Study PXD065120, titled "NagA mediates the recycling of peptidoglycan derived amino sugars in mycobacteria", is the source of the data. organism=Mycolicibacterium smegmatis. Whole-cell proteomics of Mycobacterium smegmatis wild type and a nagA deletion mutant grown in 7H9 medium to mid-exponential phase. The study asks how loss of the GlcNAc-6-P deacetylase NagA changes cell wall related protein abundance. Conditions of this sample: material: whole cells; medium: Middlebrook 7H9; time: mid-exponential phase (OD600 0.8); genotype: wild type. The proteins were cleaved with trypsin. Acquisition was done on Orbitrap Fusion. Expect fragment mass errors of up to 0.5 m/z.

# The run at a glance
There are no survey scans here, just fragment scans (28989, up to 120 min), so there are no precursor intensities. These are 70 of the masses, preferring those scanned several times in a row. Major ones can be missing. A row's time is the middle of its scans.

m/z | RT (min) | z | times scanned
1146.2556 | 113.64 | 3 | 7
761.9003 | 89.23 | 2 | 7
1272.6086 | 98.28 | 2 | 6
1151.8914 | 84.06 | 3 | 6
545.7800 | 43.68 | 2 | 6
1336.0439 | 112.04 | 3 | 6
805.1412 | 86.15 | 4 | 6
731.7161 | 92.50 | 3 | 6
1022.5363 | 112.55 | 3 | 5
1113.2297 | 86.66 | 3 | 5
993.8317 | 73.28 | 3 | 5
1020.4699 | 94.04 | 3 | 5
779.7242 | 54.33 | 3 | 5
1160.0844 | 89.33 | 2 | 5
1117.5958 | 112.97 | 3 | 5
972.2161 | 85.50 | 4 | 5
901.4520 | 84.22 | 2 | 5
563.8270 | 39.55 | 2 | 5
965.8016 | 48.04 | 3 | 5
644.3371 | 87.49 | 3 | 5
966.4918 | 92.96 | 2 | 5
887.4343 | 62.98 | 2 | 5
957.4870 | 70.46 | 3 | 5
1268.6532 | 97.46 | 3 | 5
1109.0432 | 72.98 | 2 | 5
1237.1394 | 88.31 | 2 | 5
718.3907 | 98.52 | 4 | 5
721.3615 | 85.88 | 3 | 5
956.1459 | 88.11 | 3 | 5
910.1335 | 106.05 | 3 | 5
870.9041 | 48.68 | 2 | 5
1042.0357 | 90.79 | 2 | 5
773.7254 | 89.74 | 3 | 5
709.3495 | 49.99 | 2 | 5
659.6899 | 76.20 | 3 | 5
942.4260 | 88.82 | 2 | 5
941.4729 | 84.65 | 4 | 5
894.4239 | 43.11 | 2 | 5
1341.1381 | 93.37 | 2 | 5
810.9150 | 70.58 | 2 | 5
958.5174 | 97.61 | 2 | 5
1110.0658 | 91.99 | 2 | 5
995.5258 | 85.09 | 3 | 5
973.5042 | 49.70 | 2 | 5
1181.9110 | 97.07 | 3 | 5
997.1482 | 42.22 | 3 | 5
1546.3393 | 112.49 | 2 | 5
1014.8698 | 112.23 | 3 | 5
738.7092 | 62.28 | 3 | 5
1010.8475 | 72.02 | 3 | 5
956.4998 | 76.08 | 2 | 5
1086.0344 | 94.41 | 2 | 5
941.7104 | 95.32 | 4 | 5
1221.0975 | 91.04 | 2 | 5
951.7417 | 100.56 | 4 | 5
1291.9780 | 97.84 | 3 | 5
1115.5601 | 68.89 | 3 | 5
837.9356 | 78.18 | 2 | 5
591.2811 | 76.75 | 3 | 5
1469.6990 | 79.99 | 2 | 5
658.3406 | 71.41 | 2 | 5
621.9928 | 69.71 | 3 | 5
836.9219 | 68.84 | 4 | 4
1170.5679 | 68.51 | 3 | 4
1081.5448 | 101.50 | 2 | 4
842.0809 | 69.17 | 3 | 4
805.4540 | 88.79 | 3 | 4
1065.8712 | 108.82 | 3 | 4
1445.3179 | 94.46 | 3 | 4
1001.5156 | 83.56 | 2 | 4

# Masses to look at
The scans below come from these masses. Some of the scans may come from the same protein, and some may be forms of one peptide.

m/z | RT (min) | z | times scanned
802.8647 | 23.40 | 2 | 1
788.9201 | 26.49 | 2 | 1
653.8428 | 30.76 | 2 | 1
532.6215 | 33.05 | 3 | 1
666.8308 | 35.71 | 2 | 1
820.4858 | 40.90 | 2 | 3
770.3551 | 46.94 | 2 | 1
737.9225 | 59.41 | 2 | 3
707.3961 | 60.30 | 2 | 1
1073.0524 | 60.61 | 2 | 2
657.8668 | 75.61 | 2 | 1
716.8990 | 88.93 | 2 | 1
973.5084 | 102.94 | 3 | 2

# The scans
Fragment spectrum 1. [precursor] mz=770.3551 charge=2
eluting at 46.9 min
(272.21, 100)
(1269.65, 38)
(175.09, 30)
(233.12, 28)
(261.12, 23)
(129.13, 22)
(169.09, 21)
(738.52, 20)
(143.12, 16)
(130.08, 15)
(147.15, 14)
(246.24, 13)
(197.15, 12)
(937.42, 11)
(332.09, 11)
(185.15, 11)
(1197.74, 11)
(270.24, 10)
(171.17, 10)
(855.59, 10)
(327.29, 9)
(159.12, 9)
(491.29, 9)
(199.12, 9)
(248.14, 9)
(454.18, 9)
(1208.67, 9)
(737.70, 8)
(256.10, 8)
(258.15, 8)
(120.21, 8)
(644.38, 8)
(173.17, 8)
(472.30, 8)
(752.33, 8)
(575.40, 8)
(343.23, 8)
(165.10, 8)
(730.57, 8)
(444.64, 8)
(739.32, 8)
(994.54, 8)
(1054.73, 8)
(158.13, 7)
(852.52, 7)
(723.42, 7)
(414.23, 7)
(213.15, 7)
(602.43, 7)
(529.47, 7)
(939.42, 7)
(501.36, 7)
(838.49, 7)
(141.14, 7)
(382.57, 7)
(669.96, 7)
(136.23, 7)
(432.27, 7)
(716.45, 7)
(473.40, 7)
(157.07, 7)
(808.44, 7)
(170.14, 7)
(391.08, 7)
Peak identities: a2 = 233.12; b2 = 261.12; y1-H2O = 129.13; y1 = 147.15; y9 = 937.42; b3 = 332.09; y5 = 491.29; y12 = 1208.67; a6 = 575.40; y8 = 838.49
Peptide matches:
1) M(ox)LAGDVVEM(ox)ATGEGK: high, 90%
Protein: Protein translocase subunit SecA 2 (secA2, A0QYG9)

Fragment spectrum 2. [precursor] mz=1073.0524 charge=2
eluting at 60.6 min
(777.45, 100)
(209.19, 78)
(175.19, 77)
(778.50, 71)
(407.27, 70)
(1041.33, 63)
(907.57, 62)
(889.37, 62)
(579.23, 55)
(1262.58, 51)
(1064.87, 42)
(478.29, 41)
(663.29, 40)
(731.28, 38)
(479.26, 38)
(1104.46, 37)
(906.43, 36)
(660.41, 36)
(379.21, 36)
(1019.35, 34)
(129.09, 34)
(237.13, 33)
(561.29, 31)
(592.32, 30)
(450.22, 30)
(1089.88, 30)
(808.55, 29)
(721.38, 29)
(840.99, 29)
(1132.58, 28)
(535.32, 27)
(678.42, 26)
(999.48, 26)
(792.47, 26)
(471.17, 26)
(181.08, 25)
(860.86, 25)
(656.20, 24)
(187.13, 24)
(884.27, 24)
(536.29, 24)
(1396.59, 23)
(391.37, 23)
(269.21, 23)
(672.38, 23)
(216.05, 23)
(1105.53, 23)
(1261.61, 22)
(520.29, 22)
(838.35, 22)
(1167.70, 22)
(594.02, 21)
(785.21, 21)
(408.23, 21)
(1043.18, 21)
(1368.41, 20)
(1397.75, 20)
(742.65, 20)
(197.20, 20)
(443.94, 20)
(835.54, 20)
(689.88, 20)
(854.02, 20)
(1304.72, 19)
Peak identities: y1 = 175.19; b4 = 407.27; b10 = 1041.33; b6 = 579.23; precursor-NH3++ = 1064.87; b5 = 478.29; y5 = 663.29; b8-H2O = 731.28; y10 = 1104.46; b7-H2O = 660.41; a4 = 379.21; b6-H2O = 561.29; a5 or y3-NH3 = 450.22; a8 = 721.38; b7 = 678.42; y6 = 792.47; y12 = 1396.59; y10 isotope = 1105.53; b4 isotope = 408.23; y12 isotope = 1397.75
Peptide matches:
1) GIVHATVAYEGAAIEPVYER: high, 90%
Protein: SIMPL domain-containing protein (MSMEG_6215, A0R5J6)

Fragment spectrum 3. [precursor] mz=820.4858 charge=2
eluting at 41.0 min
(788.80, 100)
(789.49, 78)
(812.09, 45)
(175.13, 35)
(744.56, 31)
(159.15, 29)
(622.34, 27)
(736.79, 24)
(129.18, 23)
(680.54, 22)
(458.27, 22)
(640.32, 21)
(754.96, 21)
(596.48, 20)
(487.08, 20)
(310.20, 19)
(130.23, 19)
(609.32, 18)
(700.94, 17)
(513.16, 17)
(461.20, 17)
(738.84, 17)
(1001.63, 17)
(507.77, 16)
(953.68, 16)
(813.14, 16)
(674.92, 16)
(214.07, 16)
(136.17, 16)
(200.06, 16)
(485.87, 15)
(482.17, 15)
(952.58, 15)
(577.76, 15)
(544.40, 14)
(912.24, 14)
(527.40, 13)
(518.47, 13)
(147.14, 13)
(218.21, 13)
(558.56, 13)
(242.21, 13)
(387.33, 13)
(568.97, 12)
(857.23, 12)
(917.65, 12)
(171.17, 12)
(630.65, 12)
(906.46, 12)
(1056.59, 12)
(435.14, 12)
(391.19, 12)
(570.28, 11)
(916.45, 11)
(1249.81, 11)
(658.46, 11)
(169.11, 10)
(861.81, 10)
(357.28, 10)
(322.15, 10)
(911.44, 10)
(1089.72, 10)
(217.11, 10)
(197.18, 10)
Peak identities: y7 = 744.56; y1-H2O = 129.18; y6-NH3 = 640.32; y4 = 487.08; a2 = 214.07; y9 = 952.58; y5 = 544.40; y5-NH3 = 527.40; y1 = 147.14; b2 = 242.21; b4-NH3 = 435.14; y3-NH3 = 357.28; b3-NH3 = 322.15; y10 = 1089.72
Peptide matches:
1) QLPLVHHASIGIQVK: very high, 99%
Protein: SIMPL domain-containing protein (MSMEG_6215, A0R5J6)

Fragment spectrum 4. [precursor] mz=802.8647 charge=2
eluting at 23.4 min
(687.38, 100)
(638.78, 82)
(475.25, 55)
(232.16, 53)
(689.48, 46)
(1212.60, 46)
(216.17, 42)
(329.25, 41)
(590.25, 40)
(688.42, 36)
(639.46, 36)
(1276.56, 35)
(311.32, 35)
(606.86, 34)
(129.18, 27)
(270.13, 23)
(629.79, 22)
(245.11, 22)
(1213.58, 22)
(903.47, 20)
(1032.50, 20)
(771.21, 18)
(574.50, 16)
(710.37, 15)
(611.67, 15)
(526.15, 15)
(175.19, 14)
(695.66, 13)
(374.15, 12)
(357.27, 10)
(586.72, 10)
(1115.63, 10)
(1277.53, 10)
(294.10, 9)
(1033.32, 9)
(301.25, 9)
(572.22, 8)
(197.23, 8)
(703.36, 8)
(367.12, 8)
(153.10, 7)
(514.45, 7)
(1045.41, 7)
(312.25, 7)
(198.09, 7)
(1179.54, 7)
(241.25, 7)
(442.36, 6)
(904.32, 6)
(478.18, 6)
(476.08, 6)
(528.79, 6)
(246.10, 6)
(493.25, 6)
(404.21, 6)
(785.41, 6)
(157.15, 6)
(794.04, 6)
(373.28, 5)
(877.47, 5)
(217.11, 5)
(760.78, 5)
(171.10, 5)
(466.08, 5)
Peak identities: y7 = 687.38; y12++ = 638.78; y5 = 475.25; y2 = 232.16; b2 = 216.17; b3 = 329.25; y6 = 590.25; y7 isotope = 688.42; y12 = 1276.56; b3-H2O = 311.32; b12++ or y12-H2O++ = 629.79; y9 = 903.47; y10 = 1032.50; y1 = 175.19; y13++ = 695.66; y12 isotope = 1277.53; y10 isotope = 1033.32; a3 = 301.25; y6-H2O = 572.22; y11 = 1179.54; y9 isotope = 904.32; y5 isotope = 476.08; y4 = 404.21; y1-H2O = 157.15; precursor-H2O++ = 794.04
Peptide matches:
1) SKLPM(ox)ETDPDAGDGR: very high, 99%
Protein: Protein translocase subunit SecA 2 (secA2, A0QYG9)

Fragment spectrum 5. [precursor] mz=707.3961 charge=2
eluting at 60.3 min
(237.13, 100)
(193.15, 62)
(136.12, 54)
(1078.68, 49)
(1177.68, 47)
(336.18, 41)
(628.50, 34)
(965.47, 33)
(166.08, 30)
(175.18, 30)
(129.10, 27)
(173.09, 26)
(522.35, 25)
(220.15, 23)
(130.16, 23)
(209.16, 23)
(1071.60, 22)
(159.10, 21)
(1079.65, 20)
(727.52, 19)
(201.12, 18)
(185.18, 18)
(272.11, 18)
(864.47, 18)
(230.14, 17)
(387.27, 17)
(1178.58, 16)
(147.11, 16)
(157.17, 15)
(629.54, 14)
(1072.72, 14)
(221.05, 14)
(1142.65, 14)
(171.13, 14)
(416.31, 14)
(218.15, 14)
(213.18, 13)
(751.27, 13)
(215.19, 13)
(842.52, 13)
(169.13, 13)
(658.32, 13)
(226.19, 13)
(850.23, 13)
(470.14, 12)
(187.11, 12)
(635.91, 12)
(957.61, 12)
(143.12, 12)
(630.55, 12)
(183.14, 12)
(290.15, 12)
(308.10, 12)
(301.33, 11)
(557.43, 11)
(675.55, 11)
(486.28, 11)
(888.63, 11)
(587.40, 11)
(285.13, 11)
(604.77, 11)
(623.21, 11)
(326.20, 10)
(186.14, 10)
Peak identities: b2 = 237.13; immonium Y = 136.12; y9 = 1078.68; y10 = 1177.68; b3 = 336.18; y8 = 965.47; y1 = 175.18; y4 = 522.35; a2 = 209.16; y9 isotope = 1079.65; y7 = 864.47; y10 isotope = 1178.58; y1-H2O = 157.17; y6 = 751.27
Peptide matches:
1) VHVITINDYLAR: very high, 99%
Protein: Protein translocase subunit SecA 2 (secA2, A0QYG9)

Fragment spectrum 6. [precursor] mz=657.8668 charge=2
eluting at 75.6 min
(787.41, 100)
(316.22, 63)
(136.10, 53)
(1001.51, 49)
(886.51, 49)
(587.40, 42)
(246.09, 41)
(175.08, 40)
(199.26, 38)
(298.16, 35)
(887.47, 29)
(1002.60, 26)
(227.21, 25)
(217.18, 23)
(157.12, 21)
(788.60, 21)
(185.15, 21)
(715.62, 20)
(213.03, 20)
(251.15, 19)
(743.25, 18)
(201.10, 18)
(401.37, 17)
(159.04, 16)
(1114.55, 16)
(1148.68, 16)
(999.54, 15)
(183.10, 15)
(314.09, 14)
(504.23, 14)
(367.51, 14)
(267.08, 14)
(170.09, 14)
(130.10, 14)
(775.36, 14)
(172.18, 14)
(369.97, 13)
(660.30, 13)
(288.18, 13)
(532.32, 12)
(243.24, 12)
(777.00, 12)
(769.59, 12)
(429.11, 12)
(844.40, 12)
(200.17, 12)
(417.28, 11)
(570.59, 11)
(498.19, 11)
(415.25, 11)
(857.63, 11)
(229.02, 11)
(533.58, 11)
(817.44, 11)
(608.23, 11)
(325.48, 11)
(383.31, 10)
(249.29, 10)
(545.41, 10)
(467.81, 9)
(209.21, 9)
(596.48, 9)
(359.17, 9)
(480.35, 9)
Peak identities: y7 = 787.41; b3 = 316.22; y8 = 886.51; y5 = 587.40; y1 = 175.08; b3-H2O = 298.16; y8 isotope = 887.47; y1-H2O = 157.12; y7 isotope = 788.60; b2 = 201.10; y10 = 1114.55; y9 = 999.54; b2-H2O = 183.10; a3 = 288.18; b4 = 429.11; y3 = 417.28
Peptide matches:
1) LSDLVEAGLLER: very high, 99%
Protein: Transcriptional regulator family protein (MSMEG_3013, A0QWP3)

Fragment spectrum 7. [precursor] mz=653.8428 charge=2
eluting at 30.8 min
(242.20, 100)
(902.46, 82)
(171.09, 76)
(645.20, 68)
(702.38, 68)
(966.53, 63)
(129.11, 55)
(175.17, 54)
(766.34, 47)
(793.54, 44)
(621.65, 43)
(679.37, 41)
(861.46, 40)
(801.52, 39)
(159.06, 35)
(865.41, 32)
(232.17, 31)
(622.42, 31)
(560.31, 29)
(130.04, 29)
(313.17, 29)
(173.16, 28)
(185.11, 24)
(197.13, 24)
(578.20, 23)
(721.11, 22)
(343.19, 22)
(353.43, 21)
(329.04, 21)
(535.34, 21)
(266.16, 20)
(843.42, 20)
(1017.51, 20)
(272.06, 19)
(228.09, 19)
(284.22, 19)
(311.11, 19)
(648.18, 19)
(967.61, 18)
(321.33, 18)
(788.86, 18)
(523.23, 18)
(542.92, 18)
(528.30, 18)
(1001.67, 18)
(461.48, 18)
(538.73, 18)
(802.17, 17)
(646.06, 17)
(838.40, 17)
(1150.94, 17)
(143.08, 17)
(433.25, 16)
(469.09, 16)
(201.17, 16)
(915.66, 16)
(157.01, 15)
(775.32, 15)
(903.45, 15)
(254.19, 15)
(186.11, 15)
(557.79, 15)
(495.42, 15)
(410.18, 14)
Peak identities: b3 = 242.20; b2 = 171.09; precursor-H2O++ = 645.20; y9 = 966.53; y1 = 175.17; y7 = 766.34; y6 = 679.37; y8 = 865.41; y2 = 232.17; y5-H2O = 560.31; a4 = 313.17; y5 = 578.20; y9 isotope = 967.61; a2 = 143.08; y4-NH3 or y8++ = 433.25
Peptide matches:
1) LGAVTVSTQM(ox)AGR: very high, 99%
Protein: Protein translocase subunit SecA 2 (secA2, A0QYG9)

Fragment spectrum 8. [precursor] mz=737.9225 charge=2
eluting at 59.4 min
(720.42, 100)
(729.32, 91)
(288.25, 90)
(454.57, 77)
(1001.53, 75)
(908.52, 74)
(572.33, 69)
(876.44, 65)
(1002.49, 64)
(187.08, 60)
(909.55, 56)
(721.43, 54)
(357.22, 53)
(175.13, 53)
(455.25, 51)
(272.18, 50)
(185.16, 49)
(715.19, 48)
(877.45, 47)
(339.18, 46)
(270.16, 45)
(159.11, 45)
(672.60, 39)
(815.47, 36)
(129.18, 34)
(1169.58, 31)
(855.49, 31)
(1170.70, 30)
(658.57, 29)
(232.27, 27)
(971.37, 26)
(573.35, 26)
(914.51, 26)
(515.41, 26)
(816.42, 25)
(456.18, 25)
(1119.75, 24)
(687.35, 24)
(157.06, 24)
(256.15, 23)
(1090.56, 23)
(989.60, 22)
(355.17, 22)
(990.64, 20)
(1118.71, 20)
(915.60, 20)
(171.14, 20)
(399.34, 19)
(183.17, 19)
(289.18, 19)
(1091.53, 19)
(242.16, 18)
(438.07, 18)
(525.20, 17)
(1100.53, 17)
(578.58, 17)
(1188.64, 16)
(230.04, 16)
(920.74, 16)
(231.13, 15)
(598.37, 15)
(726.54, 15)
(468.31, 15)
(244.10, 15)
Peak identities: precursor-H2O++ = 729.32; y2 = 288.25; y8 = 908.52; b4 = 357.22; y1 = 175.13; b4-H2O = 339.18; b3 = 270.16; y1-H2O = 157.06; y10 = 1118.71; b2 = 171.14; a3 = 242.16; y11-NH3 = 1188.64
Peptide matches:
1) LGVSPIPPNTPNIR: very high, 99%
Protein: Protein translocase subunit SecA 2 (secA2, A0QYG9)

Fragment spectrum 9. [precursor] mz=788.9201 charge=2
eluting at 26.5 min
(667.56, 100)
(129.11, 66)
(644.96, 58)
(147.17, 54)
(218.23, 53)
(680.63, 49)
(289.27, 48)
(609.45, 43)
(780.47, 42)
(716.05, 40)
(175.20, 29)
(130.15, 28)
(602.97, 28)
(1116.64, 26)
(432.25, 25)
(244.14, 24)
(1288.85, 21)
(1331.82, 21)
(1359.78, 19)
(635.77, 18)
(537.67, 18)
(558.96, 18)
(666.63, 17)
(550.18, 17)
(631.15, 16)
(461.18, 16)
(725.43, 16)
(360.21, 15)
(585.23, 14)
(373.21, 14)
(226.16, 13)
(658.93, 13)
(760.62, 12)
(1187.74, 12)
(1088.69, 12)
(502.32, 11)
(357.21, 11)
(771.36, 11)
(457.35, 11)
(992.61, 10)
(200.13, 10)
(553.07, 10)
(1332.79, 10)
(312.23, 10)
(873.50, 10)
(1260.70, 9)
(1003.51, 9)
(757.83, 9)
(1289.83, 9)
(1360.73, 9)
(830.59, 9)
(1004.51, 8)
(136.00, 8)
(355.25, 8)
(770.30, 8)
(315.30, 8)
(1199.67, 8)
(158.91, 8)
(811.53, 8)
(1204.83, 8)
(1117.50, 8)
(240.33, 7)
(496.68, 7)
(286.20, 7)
Peak identities: y12++ = 667.56; y1-H2O = 129.11; b11++ = 644.96; y1 = 147.17; y2 = 218.23; b12++ = 680.63; y3 = 289.27; b10++ = 609.45; b13++ or y13-H2O++ = 716.05; y11++ = 602.97; b9 = 1116.64; b2 = 244.14; b11 = 1288.85; b12 = 1359.78; b9++ = 558.96; y4 = 360.21; b5 = 585.23; b3 = 373.21; b2-H2O = 226.16; y11-NH3 = 1187.74; a9 = 1088.69; b8++ = 502.32; y9 = 992.61; y2-H2O = 200.13; a11 = 1260.70; b8 = 1003.51; b11 isotope = 1289.83; b12 isotope = 1360.73; immonium Y = 136.00; b3-H2O = 355.25; b10-H2O = 1199.67; y11 = 1204.83; b9 isotope = 1117.50; y9++ = 496.68
Peptide matches:
1) KDEPDRVYITAAAK: very high, 99%
Protein: Protein translocase subunit SecA 2 (secA2, A0QYG9)

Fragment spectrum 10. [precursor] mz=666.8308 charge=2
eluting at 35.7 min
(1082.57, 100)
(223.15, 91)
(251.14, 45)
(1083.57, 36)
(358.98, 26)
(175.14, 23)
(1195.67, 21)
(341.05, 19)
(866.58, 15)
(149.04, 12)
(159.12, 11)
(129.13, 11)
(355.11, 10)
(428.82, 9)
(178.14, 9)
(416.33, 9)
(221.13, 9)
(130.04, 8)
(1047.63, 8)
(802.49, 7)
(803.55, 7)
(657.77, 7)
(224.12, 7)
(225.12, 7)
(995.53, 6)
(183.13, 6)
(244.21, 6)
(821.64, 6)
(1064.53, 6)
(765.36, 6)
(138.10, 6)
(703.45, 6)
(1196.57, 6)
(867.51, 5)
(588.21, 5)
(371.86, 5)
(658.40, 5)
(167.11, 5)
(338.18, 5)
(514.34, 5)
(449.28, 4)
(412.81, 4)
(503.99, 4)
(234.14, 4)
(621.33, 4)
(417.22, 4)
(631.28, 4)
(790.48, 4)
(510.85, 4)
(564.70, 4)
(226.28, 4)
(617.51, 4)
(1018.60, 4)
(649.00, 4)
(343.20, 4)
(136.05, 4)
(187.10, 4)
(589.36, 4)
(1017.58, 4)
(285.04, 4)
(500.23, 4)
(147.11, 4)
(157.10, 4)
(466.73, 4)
Peak identities: y10 = 1082.57; a2 = 223.15; b2 = 251.14; y10 isotope = 1083.57; y1 = 175.14; y11 = 1195.67; y8 = 866.58; y6++ = 355.11; y9 = 995.53; y10-H2O = 1064.53; y7 = 765.36; y11 isotope = 1196.57; y8 isotope = 867.51; b3 = 338.18; b4-H2O = 449.28; y1-H2O = 157.10
Peptide matches:
1) HISETGGFSLER: very high, 99%
Protein: SIMPL domain-containing protein (MSMEG_6215, A0R5J6)

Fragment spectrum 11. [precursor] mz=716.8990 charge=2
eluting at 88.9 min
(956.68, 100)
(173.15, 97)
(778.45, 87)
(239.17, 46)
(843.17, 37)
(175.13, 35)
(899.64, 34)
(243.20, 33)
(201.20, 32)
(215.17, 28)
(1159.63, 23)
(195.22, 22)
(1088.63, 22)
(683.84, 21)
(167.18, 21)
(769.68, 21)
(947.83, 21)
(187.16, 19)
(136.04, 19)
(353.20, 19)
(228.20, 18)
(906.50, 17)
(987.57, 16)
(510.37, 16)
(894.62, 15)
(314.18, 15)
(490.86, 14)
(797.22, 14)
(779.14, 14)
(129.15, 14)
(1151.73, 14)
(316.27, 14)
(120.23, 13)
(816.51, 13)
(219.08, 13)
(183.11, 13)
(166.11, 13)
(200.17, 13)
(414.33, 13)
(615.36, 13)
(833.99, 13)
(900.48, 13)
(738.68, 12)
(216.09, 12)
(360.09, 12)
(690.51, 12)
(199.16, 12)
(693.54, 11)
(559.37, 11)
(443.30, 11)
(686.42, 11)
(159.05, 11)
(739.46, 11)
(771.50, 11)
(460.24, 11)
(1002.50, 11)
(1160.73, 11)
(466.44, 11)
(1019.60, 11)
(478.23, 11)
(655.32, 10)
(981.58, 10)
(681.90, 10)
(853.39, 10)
Peak identities: y1 = 175.13; b2 = 215.17; a2 = 187.16; immonium Y = 136.04; y10 = 906.50; b5 = 414.33; y7 = 693.54; y11 = 1019.60
Peptide matches:
1) TLAGAIAAAGYALGGR: high, 90%
Protein: Protein translocase subunit SecA 2 (secA2, A0QYG9)

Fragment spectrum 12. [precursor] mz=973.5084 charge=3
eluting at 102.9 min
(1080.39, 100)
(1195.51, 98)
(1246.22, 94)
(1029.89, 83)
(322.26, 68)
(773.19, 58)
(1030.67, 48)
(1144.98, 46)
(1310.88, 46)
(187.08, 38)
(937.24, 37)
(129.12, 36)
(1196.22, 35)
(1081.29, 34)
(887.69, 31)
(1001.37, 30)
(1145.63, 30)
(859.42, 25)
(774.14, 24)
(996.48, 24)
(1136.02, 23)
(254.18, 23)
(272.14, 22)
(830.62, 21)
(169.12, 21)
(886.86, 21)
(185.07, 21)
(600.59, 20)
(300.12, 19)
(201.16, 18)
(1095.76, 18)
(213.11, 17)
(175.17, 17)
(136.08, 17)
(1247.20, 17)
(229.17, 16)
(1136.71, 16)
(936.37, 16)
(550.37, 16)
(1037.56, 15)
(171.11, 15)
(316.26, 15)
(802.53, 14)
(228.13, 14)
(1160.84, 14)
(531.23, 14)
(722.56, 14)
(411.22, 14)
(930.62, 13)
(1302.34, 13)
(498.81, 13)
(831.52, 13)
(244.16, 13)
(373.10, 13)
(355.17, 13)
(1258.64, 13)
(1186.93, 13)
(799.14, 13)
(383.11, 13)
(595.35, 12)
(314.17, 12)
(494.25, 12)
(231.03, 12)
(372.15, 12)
Peak identities: y19++ = 1080.39; y21++ = 1195.51; y18++ = 1029.89; y13++ = 773.19; y20++ = 1144.98; b2 = 187.08; y17++ = 1001.37; y2-H2O = 254.18; y2 = 272.14; y14++ = 830.62; b2-H2O = 169.12; y15++ = 886.86; b3 = 300.12; y1 = 175.17; immonium Y = 136.08; y16++ = 936.37; y12++ = 722.56; b4-H2O = 411.22; y25+++ = 930.62
Peptide matches:
1) EGIETTETGEVLDTITVQALINRYPR: very high, 99%
Protein: Protein translocase subunit SecA 2 (secA2, A0QYG9)

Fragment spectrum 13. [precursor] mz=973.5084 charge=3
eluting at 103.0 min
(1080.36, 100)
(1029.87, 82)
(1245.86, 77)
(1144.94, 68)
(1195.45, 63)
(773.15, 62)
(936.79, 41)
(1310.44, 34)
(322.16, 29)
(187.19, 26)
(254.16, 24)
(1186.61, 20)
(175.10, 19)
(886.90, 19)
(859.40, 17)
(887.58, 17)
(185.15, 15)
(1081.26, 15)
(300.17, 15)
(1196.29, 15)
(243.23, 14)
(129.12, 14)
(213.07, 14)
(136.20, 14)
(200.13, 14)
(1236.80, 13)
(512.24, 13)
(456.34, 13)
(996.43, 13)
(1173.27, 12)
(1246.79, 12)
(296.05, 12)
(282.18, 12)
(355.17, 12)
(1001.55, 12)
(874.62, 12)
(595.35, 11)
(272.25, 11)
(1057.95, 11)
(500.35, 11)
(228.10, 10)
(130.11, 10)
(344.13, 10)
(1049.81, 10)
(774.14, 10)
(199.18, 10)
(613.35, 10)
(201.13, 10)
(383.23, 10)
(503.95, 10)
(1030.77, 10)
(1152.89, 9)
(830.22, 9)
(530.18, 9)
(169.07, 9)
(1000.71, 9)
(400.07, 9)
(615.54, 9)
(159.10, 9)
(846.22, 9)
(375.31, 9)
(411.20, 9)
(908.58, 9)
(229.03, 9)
Same precursor as scan 12 and at about the same time. Recurring here: scan 12's y13++, y15++, y16++, y17++, y18++, y19++, y20++ and y21++.
Peak identities: y19++ = 1080.36; y18++ = 1029.87; y22++ = 1245.86; y20++ = 1144.94; y21++ = 1195.45; y13++ = 773.15; y16++ = 936.79; y23++ = 1310.44; b2 = 187.19; y2-H2O = 254.16; y1 = 175.10; y15++ = 886.90; b3 = 300.17; immonium Y = 136.20; b5-H2O = 512.24; b3-H2O = 282.18; y17++ = 1001.55; y2 = 272.25; b6-H2O = 613.35; b5 = 530.18; b2-H2O = 169.07; y10++ = 615.54; a2 = 159.10; b4-H2O = 411.20
Peptide matches:
1) EGIETTETGEVLDTITVQALINRYPR: very high, 99%
Protein: Protein translocase subunit SecA 2 (secA2, A0QYG9)

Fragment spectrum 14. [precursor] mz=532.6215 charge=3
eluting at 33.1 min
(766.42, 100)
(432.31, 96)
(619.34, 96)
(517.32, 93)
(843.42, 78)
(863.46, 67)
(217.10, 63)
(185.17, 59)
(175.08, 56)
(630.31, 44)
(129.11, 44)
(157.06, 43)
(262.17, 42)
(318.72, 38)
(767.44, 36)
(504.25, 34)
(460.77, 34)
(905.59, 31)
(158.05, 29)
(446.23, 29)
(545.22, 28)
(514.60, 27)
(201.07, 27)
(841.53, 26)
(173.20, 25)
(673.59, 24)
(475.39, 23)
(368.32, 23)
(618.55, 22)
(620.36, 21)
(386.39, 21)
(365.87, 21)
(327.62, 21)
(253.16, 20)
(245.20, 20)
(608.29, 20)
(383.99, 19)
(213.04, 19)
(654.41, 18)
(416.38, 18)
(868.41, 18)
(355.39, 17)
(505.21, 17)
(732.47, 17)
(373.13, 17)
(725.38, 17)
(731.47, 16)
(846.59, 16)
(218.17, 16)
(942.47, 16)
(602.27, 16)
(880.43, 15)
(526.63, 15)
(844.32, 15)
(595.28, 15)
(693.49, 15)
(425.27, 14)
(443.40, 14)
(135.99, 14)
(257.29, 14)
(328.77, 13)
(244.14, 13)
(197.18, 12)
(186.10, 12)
Peak identities: y5 = 517.32; b7 = 843.42; y1 = 175.08; a1 = 129.11; y1-H2O = 157.06; b3++ = 201.07; y6 = 654.41; y4 = 416.38; y8 = 868.41; a3 = 373.13; b8 = 942.47; precursor-H2O+++ = 526.63; b7 isotope = 844.32; a2 = 244.14
Peptide matches:
1) RDELITDVHTAAVR: very high, 99%
Protein: SIMPL domain-containing protein (MSMEG_6215, A0R5J6)

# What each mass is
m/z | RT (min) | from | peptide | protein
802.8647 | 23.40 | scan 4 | SKLPM(ox)ETDPDAGDGR | secA2
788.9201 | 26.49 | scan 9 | KDEPDRVYITAAAK | secA2
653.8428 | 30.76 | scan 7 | LGAVTVSTQM(ox)AGR | secA2
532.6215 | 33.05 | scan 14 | RDELITDVHTAAVR | SIMPL domain-containing protein (A0R5J6)
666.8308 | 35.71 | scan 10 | HISETGGFSLER | SIMPL domain-containing protein (A0R5J6)
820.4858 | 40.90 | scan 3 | QLPLVHHASIGIQVK | SIMPL domain-containing protein (A0R5J6)
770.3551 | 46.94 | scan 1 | M(ox)LAGDVVEM(ox)ATGEGK | secA2
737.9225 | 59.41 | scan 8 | LGVSPIPPNTPNIR | secA2
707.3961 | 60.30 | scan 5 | VHVITINDYLAR | secA2
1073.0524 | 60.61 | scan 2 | GIVHATVAYEGAAIEPVYER | SIMPL domain-containing protein (A0R5J6)
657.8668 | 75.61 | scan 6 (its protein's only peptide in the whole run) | LSDLVEAGLLER | Transcriptional regulator family protein (A0QWP3) (rests on one peptide)
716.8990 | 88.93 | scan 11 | TLAGAIAAAGYALGGR | secA2
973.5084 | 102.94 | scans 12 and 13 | EGIETTETGEVLDTITVQALINRYPR | secA2

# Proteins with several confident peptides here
- Scans 1, 4, 5, 7, 8, 9, 11, 12 and 13: 8 peptides of Protein translocase subunit SecA 2 (secA2, A0QYG9). These scans cover residues 101-131, 133-144, 350-375, 396-423, 486-498 and 573-587 of its 784 residues.
- Scans 2, 3, 10 and 14: 4 peptides of SIMPL domain-containing protein (MSMEG_6215, A0R5J6). These scans cover residues 38-57, 102-116, 130-141 and 151-164 of its 241 residues.